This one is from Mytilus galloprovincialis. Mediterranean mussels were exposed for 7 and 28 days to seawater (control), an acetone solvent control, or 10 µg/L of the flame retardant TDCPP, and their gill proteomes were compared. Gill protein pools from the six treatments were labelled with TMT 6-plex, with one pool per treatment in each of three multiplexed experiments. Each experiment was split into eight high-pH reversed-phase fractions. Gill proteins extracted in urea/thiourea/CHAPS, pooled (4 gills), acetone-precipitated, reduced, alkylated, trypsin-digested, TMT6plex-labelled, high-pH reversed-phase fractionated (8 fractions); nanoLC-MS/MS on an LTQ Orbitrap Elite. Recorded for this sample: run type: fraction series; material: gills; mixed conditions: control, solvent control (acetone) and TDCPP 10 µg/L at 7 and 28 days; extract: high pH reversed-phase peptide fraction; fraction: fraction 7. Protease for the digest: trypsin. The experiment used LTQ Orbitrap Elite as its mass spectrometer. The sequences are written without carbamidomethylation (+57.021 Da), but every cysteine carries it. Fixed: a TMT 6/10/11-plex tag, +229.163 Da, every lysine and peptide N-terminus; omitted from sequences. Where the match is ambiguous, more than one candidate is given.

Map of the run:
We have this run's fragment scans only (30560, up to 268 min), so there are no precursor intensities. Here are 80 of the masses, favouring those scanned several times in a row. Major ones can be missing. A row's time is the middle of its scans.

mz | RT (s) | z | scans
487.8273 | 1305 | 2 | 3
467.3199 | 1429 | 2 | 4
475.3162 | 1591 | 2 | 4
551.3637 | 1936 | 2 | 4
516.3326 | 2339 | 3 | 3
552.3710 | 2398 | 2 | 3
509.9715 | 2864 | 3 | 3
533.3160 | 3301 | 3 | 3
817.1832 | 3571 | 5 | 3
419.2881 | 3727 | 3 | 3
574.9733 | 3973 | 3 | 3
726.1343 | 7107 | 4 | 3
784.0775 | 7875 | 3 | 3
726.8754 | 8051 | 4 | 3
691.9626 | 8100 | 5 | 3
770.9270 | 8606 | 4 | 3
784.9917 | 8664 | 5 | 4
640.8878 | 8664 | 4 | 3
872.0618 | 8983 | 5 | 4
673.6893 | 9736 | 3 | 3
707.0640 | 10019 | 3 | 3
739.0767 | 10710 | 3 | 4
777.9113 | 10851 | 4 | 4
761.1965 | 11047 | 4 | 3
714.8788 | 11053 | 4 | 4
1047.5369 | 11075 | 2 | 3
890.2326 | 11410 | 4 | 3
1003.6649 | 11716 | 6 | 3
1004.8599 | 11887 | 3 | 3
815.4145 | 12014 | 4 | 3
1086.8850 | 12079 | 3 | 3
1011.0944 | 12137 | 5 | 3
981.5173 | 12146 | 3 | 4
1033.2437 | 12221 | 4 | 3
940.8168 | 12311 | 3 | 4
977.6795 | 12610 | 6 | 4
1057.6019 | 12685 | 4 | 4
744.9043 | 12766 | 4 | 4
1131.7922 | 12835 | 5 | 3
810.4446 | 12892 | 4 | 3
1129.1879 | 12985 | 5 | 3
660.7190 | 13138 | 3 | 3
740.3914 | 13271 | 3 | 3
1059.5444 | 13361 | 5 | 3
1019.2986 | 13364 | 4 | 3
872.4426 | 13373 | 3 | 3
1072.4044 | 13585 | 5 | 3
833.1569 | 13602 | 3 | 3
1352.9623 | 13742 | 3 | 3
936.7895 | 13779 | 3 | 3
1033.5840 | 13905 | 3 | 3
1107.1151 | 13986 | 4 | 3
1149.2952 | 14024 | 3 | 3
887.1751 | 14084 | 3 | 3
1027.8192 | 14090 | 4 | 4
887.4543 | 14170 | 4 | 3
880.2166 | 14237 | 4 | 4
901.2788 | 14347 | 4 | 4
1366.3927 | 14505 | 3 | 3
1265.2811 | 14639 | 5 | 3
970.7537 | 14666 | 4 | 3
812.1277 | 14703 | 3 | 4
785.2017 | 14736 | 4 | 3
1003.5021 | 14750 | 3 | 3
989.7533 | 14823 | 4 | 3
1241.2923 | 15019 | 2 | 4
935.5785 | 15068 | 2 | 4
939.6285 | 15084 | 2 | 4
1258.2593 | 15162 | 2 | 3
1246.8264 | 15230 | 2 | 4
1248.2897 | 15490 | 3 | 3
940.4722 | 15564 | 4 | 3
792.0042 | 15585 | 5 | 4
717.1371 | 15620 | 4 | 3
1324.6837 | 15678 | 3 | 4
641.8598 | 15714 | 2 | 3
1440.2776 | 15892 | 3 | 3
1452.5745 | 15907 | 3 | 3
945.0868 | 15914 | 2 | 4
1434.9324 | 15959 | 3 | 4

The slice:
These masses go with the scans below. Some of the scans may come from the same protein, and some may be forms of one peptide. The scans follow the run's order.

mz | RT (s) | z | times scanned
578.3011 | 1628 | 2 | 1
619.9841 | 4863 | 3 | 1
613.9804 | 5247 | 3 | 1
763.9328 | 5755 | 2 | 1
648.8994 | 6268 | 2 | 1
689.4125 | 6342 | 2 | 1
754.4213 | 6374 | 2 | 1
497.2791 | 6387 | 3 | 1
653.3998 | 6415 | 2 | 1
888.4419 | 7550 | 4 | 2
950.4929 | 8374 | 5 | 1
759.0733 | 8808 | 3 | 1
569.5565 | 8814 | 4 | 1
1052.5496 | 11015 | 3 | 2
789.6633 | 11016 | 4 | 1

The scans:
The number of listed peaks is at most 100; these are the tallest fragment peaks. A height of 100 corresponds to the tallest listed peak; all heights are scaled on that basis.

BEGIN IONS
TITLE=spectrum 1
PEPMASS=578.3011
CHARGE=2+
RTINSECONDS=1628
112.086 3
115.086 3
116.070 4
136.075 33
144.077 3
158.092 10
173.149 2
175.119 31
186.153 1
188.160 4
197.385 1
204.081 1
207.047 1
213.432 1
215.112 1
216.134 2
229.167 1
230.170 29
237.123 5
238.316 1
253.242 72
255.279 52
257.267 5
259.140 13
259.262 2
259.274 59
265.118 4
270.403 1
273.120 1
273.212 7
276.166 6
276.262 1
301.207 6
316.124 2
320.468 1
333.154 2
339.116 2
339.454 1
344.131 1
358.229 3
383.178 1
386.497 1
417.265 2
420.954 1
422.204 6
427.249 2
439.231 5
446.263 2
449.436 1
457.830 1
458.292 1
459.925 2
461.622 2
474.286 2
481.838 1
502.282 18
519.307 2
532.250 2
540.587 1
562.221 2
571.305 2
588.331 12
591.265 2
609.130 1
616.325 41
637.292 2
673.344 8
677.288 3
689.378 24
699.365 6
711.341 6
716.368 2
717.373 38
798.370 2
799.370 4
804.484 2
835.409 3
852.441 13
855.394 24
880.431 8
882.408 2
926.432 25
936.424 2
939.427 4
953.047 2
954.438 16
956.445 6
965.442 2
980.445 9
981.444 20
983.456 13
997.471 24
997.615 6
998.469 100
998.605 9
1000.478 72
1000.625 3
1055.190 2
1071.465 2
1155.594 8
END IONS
Fragment matches: 112.086 is imm. R-NH3 | 136.075 is imm. Y | 158.092 is y1-NH3 | 175.119 is y1 | 230.170 is cleaved tag | 259.140 is y2-NH3 | 273.120 is internal GNT | 273.212 is a1 | 276.166 is y2 | 301.207 is b1 | 316.124 is internal GSGN | 358.229 is b2 | 417.265 is a3 | 422.204 is y3-NH3 | 427.249 is b3-H2O | 439.231 is y3 | 474.286 is a4 | 502.282 is b4 | 588.331 is a5 | 616.325 is b5 | 637.292 is y5-NH3 | 689.378 is a6 | 699.365 is b6-H2O | 711.341 is y6 | 717.373 is b6 | 798.370 is y7 | 852.441 is a7 | 855.394 is y8 | 880.431 is b7 | 1155.594 is precursor
Likeliest peptide: AGSGNTYTR - very strong, 99%

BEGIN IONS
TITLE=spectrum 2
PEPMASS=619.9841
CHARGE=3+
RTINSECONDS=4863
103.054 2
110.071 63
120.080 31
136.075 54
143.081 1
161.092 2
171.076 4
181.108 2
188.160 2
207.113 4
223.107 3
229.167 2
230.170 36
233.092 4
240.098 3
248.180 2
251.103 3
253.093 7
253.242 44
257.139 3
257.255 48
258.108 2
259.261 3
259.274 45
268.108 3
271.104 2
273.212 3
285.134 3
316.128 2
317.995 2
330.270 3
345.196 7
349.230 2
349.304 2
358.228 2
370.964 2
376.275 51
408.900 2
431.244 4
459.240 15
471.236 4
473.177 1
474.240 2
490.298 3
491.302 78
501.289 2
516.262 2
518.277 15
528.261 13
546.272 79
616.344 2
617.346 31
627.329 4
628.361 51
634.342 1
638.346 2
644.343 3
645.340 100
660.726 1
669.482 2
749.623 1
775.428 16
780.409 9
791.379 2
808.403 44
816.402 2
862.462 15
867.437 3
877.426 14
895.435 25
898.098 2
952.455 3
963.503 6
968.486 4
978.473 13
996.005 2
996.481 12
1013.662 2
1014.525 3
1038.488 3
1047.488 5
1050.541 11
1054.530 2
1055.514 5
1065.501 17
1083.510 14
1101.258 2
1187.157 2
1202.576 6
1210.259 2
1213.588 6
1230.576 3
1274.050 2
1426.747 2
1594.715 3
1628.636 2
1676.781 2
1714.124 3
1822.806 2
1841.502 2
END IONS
Fragment matches: 110.071 is imm. H | 120.080 is imm. F | 136.075 is imm. Y | 223.107 is internal YS-CO | 230.170 is cleaved tag | 233.092 is internal YS-H2O | 251.103 is internal YS | 253.093 is internal HD | 257.139 is internal FH-CO | 285.134 is internal FH | 345.196 is b1 | 376.275 is y1 | 431.244 is a2 | 459.240 is b2 | 491.302 is y2 | 518.277 is a3 | 528.261 is b3-H2O | 546.272 is b3 | 617.346 is a4 | 627.329 is b4-H2O | 628.361 is y3 | 645.340 is b4 | 775.428 is y4 | 780.409 is a5 | 791.379 is b5-NH3 | 808.403 is b5 | 862.462 is y5 | 867.437 is a6 | 877.426 is b6-H2O | 895.435 is b6 | 963.503 is y6 | 968.486 is a7 | 978.473 is b7-H2O | 996.481 is b7 | 1050.541 is y7 | 1055.514 is a8 | 1065.501 is b8-H2O | 1083.510 is b8 | 1230.576 is b9
Likeliest peptide: DNSVYSTSFHDK - very strong, 99%

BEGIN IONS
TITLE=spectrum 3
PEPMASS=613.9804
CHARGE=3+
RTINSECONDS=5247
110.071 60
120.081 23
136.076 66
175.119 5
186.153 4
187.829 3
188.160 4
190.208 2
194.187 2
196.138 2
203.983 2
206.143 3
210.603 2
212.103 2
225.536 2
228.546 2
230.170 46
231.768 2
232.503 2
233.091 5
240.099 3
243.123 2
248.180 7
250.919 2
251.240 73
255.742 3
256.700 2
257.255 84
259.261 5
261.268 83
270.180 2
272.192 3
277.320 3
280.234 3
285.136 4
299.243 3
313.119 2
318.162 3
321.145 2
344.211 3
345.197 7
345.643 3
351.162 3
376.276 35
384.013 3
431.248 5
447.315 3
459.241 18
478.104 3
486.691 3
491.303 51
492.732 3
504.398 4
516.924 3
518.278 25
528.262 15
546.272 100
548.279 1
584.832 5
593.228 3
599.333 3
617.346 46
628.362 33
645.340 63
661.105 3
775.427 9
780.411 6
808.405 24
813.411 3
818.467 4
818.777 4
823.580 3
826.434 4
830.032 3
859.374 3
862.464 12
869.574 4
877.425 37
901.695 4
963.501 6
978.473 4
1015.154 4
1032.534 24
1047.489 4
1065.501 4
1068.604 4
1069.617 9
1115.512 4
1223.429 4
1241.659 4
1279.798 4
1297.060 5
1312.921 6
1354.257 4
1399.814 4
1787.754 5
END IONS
Compared with scan 2, the neutral mass is about 18.01 Da lighter. Recurring here: scan 2's b4, b5, y1, y2, y3, y4, y5 and y6. Shifted by that mass: scan 2's b6 to 877.425, b7 to 978.473, b8 to 1065.501, y7 to 1032.534.
Fragment matches: 110.071 is imm. H | 120.081 is imm. F | 136.076 is imm. Y | 230.170 is cleaved tag | 233.091 is internal YS(-18.01) | 285.136 is internal FH | 345.197 is b1 | 376.276 is y1 | 431.248 is a2 | 459.241 is b2 | 491.303 is y2 | 518.278 is a3 | 528.262 is b3-H2O | 546.272 is b3 | 617.346 is a4 | 628.362 is y3 | 645.340 is b4 | 775.427 is y4 | 780.411 is a5 | 808.405 is b5 | 862.464 is y5 | 877.425 is b6 | 963.501 is y6 | 978.473 is b7 | 1032.534 is y7 | 1047.489 is b8-H2O | 1065.501 is b8
Likeliest peptide: DNSVYS(-18.01)TSFHDK - strong, 85%

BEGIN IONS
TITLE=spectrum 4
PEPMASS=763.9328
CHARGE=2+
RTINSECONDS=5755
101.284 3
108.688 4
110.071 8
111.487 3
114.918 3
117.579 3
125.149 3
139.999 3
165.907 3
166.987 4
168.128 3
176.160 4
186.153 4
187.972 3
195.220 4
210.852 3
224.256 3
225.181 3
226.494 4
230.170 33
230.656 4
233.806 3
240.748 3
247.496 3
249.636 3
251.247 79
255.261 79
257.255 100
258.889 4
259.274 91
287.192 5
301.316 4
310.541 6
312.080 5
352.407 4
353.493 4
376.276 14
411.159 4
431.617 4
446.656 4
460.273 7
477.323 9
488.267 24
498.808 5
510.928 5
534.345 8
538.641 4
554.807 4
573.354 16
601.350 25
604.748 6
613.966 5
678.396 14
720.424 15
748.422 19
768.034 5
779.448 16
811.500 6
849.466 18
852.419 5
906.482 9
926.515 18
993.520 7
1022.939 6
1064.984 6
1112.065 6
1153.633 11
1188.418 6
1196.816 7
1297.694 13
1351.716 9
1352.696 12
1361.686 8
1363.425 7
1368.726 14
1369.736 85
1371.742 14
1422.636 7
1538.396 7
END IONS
Fragment matches: 230.170 is cleaved tag | 287.192 is b1 | 376.276 is y1 | 460.273 is a3 | 477.323 is y2 | 488.267 is b3 | 534.345 is y3 | 573.354 is a4 | 601.350 is b4 | 678.396 is y5 | 720.424 is a5 | 748.422 is b5 | 779.448 is y6 | 849.466 is b6 | 906.482 is b7 | 926.515 is y7 | 993.520 is b8 | 1153.633 is y9
Likeliest peptide: GSNLFTGSGTK - very strong, 99%

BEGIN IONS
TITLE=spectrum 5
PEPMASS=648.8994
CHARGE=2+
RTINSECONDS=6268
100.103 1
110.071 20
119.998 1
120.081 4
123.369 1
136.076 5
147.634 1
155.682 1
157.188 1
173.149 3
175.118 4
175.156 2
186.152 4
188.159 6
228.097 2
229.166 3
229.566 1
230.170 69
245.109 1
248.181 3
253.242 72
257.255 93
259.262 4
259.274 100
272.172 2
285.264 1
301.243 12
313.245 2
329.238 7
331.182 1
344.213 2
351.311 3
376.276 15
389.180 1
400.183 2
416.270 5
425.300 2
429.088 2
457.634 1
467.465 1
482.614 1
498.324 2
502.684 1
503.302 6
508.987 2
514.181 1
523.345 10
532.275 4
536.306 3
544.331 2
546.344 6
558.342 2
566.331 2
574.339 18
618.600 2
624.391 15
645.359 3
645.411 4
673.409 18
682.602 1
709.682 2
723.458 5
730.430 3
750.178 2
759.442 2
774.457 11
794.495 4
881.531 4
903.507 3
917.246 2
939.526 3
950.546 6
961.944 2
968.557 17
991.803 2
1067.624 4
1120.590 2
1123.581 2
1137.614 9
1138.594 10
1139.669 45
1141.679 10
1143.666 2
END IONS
Fragment matches: 120.081 is imm. F | 230.170 is cleaved tag | 301.243 is a1 | 329.238 is b1 | 376.276 is y1 | 416.270 is b2 | 503.302 is b3 | 523.345 is y2 | 546.344 is a4 | 574.339 is b4 | 624.391 is y3 | 645.411 is a5 | 673.409 is b5 | 723.458 is y4 | 774.457 is b6 | 794.495 is y5 | 881.531 is y6 | 903.507 is b7-H2O | 950.546 is y7-H2O | 968.557 is y7
Likeliest peptide: VSSAVTFK - very strong, 99%

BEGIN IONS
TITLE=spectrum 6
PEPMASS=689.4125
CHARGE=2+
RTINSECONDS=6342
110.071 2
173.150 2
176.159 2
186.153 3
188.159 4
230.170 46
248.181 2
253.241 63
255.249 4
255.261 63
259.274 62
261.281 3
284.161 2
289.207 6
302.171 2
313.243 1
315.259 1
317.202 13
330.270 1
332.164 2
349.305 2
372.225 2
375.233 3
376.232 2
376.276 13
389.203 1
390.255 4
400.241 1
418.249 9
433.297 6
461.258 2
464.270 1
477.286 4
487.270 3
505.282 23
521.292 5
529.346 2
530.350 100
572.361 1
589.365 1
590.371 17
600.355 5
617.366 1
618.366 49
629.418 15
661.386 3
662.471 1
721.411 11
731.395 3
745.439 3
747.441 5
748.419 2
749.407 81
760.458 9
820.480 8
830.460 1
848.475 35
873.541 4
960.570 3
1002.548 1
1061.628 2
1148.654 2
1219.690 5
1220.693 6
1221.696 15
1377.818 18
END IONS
Fragment matches: 230.170 is cleaved tag | 284.161 is internal TSL-H2O | 289.207 is a1 | 302.171 is internal TSL | 317.202 is b1 | 332.164 is internal SLM | 376.276 is y1 | 390.255 is a2 | 400.241 is b2-H2O | 418.249 is b2 | 433.297 is y2 | 477.286 is a3 | 487.270 is b3-H2O | 505.282 is b3 | 530.350 is y3 | 590.371 is a4 | 600.355 is b4-H2O | 618.366 is b4 | 629.418 is y4 | 721.411 is a5 | 731.395 is b5-H2O | 749.407 is b5 | 760.458 is y5 | 820.480 is a6 | 830.460 is b6-H2O | 848.475 is b6 | 873.541 is y6 | 960.570 is y7 | 1002.548 is b8 | 1061.628 is y8 | 1377.818 is precursor
Likeliest peptide: STSLMVPGK - very strong, 99%

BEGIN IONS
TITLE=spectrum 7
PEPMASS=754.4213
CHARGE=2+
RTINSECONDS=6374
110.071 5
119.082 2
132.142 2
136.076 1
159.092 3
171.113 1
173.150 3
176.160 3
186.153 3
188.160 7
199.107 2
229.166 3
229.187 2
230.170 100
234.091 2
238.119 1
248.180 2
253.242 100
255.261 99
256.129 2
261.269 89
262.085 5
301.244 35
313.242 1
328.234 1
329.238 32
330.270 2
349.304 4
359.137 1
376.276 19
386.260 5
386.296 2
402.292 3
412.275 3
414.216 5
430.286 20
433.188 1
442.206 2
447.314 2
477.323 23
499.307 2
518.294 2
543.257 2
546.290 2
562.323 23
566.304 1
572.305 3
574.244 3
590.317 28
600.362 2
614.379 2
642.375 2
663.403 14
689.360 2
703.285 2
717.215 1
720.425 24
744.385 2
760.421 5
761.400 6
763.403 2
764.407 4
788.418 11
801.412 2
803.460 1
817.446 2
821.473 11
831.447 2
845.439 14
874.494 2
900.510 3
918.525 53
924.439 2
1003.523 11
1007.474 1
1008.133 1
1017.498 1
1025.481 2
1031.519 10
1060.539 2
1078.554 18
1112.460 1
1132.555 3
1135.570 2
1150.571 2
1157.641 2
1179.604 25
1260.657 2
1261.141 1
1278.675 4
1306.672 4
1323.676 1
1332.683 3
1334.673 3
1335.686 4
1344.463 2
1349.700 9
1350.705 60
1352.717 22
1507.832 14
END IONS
Fragment matches: 159.092 is imm. W | 230.170 is cleaved tag | 238.119 is internal PTG-H2O | 256.129 is internal PTG | 301.244 is a1 | 329.238 is b1 | 359.137 is internal TCP | 376.276 is y1 | 402.292 is a2 | 412.275 is b2-H2O | 430.286 is b2 | 442.206 is internal PTGW | 477.323 is y2 | 543.257 is internal PTGWT | 562.323 is a3 | 572.305 is b3-H2O | 590.317 is b3 | 663.403 is y3 | 720.425 is y4 | 760.421 is a5 | 788.418 is b5 | 803.460 is y5-H2O | 817.446 is a6 | 821.473 is y5 | 845.439 is b6 | 900.510 is y6-H2O | 918.525 is y6 | 1003.523 is a7 | 1031.519 is b7 | 1060.539 is y7-H2O | 1078.554 is y7 | 1179.604 is y8 | 1507.832 is precursor
Likeliest peptide: VTCPTGWTK - very strong, 99%

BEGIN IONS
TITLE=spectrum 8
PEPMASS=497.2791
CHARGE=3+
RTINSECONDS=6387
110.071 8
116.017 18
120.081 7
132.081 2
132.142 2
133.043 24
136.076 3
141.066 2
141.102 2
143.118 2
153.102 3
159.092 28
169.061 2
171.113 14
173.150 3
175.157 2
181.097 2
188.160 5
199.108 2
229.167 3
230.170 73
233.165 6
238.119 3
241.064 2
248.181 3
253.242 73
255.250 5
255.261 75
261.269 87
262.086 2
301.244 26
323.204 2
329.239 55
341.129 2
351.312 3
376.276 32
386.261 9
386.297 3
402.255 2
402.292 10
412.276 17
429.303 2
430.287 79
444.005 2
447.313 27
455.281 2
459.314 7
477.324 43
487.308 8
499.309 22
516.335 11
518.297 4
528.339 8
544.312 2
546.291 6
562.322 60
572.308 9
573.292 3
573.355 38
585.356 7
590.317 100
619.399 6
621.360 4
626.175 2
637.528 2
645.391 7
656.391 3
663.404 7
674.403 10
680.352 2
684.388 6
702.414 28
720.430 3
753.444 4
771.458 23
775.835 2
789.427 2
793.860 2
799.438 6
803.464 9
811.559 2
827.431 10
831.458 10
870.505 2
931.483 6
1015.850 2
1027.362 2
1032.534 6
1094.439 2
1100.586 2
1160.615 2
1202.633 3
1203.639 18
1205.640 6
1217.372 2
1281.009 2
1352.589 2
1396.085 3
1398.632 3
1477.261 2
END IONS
Fragment matches: no assignments
Likeliest peptide: unassigned

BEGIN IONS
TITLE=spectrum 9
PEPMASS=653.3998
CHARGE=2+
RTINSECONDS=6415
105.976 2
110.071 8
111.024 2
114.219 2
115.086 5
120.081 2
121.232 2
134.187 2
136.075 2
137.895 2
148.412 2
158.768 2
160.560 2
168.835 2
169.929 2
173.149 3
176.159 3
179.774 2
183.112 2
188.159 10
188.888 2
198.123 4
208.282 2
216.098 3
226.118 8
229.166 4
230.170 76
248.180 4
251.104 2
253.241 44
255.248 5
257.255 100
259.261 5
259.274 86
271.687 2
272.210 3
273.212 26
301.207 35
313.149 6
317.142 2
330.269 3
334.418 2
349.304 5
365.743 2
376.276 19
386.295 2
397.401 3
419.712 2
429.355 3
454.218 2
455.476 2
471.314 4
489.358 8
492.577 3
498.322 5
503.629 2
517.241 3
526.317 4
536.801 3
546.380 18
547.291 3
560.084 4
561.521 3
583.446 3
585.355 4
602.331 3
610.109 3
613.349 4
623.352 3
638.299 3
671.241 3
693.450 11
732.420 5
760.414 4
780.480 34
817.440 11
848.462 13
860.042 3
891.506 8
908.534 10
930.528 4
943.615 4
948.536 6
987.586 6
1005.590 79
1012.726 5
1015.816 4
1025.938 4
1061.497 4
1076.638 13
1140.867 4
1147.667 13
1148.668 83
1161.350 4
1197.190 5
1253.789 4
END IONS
Fragment matches: 120.081 is imm. F | 230.170 is cleaved tag | 273.212 is a1 | 301.207 is b1 | 313.149 is internal PQS | 376.276 is y1 | 489.358 is y2 | 498.322 is a3 | 517.241 is internal PQSFG | 526.317 is b3 | 546.380 is y3 | 585.355 is a4 | 613.349 is b4 | 693.450 is y4 | 732.420 is a5 | 760.414 is b5 | 780.480 is y5 | 817.440 is b6 | 891.506 is y6-NH3 | 908.534 is y6 | 930.528 is b7 | 987.586 is y7-H2O | 1005.590 is y7
Likeliest peptide: APQSFGLK - very strong, 99%

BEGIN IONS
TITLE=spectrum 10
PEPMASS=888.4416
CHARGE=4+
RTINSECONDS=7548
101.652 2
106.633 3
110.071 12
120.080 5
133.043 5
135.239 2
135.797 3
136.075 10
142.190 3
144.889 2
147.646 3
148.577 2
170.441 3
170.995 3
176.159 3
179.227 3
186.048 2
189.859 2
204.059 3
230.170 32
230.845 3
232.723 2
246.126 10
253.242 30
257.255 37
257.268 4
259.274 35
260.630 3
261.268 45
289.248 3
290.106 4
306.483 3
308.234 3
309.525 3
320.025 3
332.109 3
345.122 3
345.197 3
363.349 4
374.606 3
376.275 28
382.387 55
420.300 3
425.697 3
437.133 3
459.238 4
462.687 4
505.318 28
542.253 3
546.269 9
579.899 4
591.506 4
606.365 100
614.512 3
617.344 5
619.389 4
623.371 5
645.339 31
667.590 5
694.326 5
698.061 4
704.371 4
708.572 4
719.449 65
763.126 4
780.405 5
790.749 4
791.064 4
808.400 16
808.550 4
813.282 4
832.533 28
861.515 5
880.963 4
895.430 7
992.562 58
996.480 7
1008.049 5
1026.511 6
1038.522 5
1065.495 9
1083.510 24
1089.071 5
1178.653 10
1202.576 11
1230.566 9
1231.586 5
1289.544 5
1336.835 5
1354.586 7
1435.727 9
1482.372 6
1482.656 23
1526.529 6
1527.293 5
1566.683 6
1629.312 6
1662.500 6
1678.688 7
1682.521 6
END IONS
Relative to scan 2, this peptide measures about 1692.81 Da heavier. The peaks in common include that scan's b3, b4, b5, b6, b7, b8, b9 and y1.
Fragment matches: 110.071 is imm. H | 120.080 is imm. F | 133.043 is imm. C(cam) | 136.075 is imm. Y | 230.170 is cleaved tag | 345.122 is internal PCS | 345.197 is b1 | 376.275 is y1 | 459.238 is b2 | 505.318 is y2 | 546.269 is b3 | 606.365 is y3 | 617.344 is a4 | 645.339 is b4 | 719.449 is y4 | 780.405 is a5 | 808.400 is b5 | 832.533 is y5 | 895.430 is b6 | 992.562 is y6 | 996.480 is b7 | 1065.495 is b8-H2O | 1083.510 is b8 | 1178.653 is y8 | 1202.576 is a9 | 1230.566 is b9 | 1435.727 is y10 | 1482.656 is b11
Likeliest peptide: DNSVYSTSFHDKEM(+15.99)PCSVCLITEK - very strong, 99%

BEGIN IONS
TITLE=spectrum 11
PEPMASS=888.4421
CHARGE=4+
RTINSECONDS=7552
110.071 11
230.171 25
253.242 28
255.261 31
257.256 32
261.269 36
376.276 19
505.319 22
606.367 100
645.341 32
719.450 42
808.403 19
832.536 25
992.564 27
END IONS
Same precursor as scan 10 and at about the same time. Shared peaks include scan 10's b4, b5, y1, y2, y3, y4, y5 and y6.
Fragment matches: 110.071 is imm. H | 230.171 is cleaved tag | 376.276 is y1 | 505.319 is y2 | 606.367 is y3 | 645.341 is b4 | 719.450 is y4 | 808.403 is b5 | 832.536 is y5 | 992.564 is y6
Likeliest peptide: DNSVYSTSFHDKEM(+15.99)PCSVCLITEK - strong, 90%

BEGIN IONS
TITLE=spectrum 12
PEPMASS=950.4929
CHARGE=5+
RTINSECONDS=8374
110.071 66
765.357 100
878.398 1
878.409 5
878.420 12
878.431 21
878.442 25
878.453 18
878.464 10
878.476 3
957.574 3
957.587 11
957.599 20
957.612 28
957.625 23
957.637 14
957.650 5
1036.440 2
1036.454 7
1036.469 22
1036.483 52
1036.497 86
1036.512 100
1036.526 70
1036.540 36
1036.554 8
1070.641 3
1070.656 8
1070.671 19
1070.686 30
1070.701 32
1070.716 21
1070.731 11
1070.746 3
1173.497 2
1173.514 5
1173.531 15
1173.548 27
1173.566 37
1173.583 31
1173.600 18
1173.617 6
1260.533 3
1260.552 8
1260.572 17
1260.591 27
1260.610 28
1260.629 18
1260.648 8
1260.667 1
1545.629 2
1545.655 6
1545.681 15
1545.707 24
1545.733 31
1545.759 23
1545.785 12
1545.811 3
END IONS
Fragment matches: 110.071 is imm. H | 765.357 is y7 | 878.442 is y8 | 957.612 is b5 | 1036.512 is y10 | 1070.701 is b6 | 1173.566 is y11 | 1260.591 is y12 | 1545.733 is y15
Likeliest peptide: KPVSSIPSEYAYASVIRPSEEPIENPSTSHSALGVSMSER picked at isotope +1 - weak, 60%

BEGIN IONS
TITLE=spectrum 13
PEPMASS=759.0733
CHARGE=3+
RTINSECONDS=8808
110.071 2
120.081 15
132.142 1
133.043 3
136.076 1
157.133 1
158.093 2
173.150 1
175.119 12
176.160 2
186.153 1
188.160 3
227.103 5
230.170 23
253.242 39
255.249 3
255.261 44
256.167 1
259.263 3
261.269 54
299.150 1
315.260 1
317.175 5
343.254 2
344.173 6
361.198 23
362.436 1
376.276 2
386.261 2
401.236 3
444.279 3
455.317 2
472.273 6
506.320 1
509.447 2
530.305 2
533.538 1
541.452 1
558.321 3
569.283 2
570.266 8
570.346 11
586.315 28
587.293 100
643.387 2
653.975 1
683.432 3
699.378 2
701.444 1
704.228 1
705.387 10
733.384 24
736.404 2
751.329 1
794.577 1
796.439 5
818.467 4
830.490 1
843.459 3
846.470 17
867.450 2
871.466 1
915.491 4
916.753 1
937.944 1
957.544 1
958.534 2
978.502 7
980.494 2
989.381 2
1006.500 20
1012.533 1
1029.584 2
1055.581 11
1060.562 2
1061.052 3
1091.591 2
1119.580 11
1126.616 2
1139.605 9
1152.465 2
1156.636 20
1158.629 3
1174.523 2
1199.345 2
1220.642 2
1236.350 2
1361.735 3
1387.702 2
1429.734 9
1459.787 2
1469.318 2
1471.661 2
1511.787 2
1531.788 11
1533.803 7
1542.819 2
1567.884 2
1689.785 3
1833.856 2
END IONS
Fragment matches: 120.081 is imm. F | 133.043 is imm. C(cam) | 158.093 is y1-NH3 | 175.119 is y1 | 227.103 is internal PE | 230.170 is cleaved tag | 344.173 is y2-NH3 | 361.198 is y2 | 401.236 is b3 | 444.279 is a4 | 455.317 is internal PK | 472.273 is b4 | 558.321 is a5 | 569.283 is b5-NH3 | 570.266 is y4-NH3 | 570.346 is internal PKD | 586.315 is b5 | 587.293 is y4 | 683.432 is internal LPKD | 705.387 is a6 | 733.384 is b6 | 796.439 is internal PKDPE | 818.467 is a7 | 846.470 is b7 | 978.502 is a8 | 1006.500 is b8 | 1091.591 is a9 | 1119.580 is b9 | 1139.605 is y7-NH3 | 1156.636 is y7 | 1429.734 is y9 | 1542.819 is y10
Likeliest peptide: GGGANFLCLPKDPEWR - very strong, 99%
Another precursor seems to contribute: KWDTCAPESVLAAVGGR [z=3] - 530.305 is y6 | 643.387 is y7 | 958.534 is y10 | 1055.581 is y11 | 1126.616 is y12 | 1220.642 is b6 | 1387.702 is y14

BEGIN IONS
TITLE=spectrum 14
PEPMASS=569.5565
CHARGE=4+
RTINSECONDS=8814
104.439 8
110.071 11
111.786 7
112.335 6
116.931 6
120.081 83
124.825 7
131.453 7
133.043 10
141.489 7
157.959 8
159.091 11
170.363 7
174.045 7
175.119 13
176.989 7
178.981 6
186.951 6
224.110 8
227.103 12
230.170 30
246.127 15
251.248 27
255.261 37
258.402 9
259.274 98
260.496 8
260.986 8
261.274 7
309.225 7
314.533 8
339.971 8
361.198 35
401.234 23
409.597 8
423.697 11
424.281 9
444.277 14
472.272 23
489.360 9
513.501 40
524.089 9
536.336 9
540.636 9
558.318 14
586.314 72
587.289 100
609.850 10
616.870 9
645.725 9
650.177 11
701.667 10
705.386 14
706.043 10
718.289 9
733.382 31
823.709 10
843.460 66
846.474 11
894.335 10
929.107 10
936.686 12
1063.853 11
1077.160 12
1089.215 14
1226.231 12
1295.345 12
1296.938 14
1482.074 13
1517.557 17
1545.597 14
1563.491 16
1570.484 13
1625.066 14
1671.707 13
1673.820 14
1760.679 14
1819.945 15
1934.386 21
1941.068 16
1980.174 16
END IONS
The same neutral mass as scan 13, at another charge and at about the same time. Recurring here: scan 13's b3, b4, b5, b6, b7, y1, y2 and y4.
Fragment matches: 120.081 is imm. F | 133.043 is imm. C(cam) | 159.091 is imm. W | 175.119 is y1 | 230.170 is cleaved tag | 361.198 is y2 | 401.234 is b3 | 444.277 is a4 | 472.272 is b4 | 558.318 is a5 | 586.314 is b5 | 587.289 is y4 | 705.386 is a6 | 733.382 is b6 | 846.474 is b7
Likeliest peptide: GGGANFLCLPKDPEWR - very strong, 99%

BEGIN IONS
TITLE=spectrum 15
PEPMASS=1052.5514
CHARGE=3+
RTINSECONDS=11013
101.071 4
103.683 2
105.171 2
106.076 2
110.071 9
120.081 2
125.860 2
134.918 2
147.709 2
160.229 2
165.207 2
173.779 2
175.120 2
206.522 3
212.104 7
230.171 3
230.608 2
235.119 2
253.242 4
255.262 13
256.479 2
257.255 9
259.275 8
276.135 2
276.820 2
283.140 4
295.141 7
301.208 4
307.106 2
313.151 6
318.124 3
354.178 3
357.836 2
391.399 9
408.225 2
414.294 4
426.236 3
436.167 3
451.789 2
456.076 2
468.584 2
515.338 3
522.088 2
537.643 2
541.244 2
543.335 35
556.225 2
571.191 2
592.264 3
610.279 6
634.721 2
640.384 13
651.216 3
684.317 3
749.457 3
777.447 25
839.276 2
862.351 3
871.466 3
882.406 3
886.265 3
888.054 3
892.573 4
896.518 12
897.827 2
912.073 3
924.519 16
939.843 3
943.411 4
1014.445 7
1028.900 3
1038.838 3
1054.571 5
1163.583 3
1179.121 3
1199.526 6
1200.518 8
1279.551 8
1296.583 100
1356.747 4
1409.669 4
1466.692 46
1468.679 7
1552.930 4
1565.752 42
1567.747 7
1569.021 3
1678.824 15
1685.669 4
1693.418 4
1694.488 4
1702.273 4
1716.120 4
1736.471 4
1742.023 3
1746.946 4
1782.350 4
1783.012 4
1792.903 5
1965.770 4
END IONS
Fragment matches: 101.071 is imm. Q | 110.071 is imm. H | 120.081 is imm. F | 175.120 is y1 | 212.104 is internal PN | 230.171 is cleaved tag | 235.119 is internal PH | 276.135 is internal FQ | 283.140 is internal PGQ | 295.141 is internal PNT-H2O | 301.208 is b1 | 313.151 is internal PNT | 318.124 is y2-NH3 | 354.178 is internal PGQA | 414.294 is b2 | 426.236 is internal PNTL | 436.167 is internal FQC | 515.338 is a3 | 543.335 is b3 | 592.264 is y4-H2O | 610.279 is y4 | 640.384 is b4 | 749.457 is a5 | 777.447 is b5 | 896.518 is a6 | 924.519 is b6 | 943.411 is y7 | 1014.445 is y8 | 1199.526 is y10 | 1279.551 is y11-NH3 | 1296.583 is y11 | 1409.669 is y12 | 1466.692 is y13 | 1565.752 is y14 | 1678.824 is y15
Likeliest peptide: AIEPHFQPNTLIVGLPGQAGFEFQCR - very strong, 99%

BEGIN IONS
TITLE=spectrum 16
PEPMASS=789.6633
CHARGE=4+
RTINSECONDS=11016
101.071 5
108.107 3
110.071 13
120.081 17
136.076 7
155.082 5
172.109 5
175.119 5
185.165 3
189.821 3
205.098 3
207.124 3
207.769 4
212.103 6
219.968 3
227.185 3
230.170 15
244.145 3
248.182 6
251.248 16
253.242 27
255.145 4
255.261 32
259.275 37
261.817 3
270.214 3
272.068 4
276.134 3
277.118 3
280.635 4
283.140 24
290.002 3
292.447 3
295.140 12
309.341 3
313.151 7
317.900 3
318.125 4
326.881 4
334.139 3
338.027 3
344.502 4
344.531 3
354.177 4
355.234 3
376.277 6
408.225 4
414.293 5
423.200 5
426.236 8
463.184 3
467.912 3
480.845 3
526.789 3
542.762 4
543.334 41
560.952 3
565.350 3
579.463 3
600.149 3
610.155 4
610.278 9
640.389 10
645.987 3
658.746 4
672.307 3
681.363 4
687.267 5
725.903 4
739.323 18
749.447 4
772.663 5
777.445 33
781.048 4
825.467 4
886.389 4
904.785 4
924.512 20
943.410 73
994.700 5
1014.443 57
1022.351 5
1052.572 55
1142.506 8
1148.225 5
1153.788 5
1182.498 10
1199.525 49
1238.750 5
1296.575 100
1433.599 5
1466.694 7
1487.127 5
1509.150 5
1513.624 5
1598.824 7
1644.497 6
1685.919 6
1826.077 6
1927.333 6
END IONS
The same neutral mass as scan 15, at another charge and at about the same time. The peaks in common include scan 15's b6, y1, y4, y7, y8, y10, y11 and y13.
Fragment matches: 101.071 is imm. Q | 110.071 is imm. H | 120.081 is imm. F | 155.082 is internal PG | 175.119 is y1 | 205.098 is internal GF | 212.103 is internal PN | 230.170 is cleaved tag | 276.134 is internal FQ | 277.118 is internal FE | 283.140 is internal PGQ | 295.140 is internal PNT-H2O | 313.151 is internal PNT | 318.125 is y2-NH3 | 334.139 is internal GFE | 354.177 is internal PGQA | 414.293 is b2 | 426.236 is internal PNTL | 526.789 is b7++ | 543.334 is b3 | 610.278 is y4 | 640.389 is b4 | 739.323 is y5 | 749.447 is a5 | 777.445 is b5 | 886.389 is y6 | 924.512 is b6 | 943.410 is y7 | 1014.443 is y8 | 1052.572 is b7 | 1142.506 is y9 | 1182.498 is y10-NH3 | 1199.525 is y10 | 1296.575 is y11 | 1466.694 is y13
Likeliest peptide: AIEPHFQPNTLIVGLPGQAGFEFQCR - very strong, 99%

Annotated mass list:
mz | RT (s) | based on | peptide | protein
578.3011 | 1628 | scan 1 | AGSGNTYTR | Short-chain collagen C4-like (A0A8B6FC70)
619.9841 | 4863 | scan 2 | DNSVYSTSFHDK | Short-chain collagen C4-like (A0A8B6FC70)
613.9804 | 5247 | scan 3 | DNSVYS(-18.01)TSFHDK | Short-chain collagen C4-like (A0A8B6FC70)
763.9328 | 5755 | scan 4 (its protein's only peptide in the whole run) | GSNLFTGSGTK | MRH domain-containing protein (A0A8B6GV17) (rests on one peptide)
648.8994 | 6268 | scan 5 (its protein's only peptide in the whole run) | VSSAVTFK | Exportin-2 (A0A8B6FRK3) (rests on one peptide)
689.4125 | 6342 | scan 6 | STSLMVPGK | Short-chain collagen C4-like (A0A8B6FC70)
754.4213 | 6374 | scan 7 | VTCPTGWTK | Short-chain collagen C4-like (A0A8B6FC70)
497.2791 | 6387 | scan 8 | unknown | -
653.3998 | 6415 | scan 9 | APQSFGLK | Opine dehydrogenase domain-containing protein (A0A8B6EE00)
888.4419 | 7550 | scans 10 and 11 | DNSVYSTSFHDKEM(+15.99)PCSVCLITEK | Short-chain collagen C4-like (A0A8B6FC70)
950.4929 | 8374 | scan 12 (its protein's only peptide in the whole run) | KPVSSIPSEYAYASVIRPSEEPIENPSTSHSALGVSMSER picked at isotope +1 (uncertain) | Uncharacterized protein (A0A8B6GGX9), if the peptide is right (rests on one peptide)
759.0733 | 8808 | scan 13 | GGGANFLCLPKDPEWR | Short-chain collagen C4-like (A0A8B6FC70)
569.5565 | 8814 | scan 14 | GGGANFLCLPKDPEWR | Short-chain collagen C4-like (A0A8B6FC70)
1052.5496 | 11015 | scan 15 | AIEPHFQPNTLIVGLPGQAGFEFQCR | Opine dehydrogenase domain-containing protein (A0A8B6EE00)
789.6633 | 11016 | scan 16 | AIEPHFQPNTLIVGLPGQAGFEFQCR | Opine dehydrogenase domain-containing protein (A0A8B6EE00)

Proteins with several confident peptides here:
- Scans 1, 2, 3, 6, 7, 10, 11, 13 and 14: 6 peptides of Short-chain collagen C4-like (MGAL_10B013661, A0A8B6FC70). These scans cover residues 66-74, 101-116 and 138-179 of its 249 residues.
- Scans 9, 15 and 16: 2 peptides of Opine dehydrogenase domain-containing protein (MGAL_10B022200, A0A8B6EE00). These scans cover residues 106-131 and 389-396 of its 404 residues.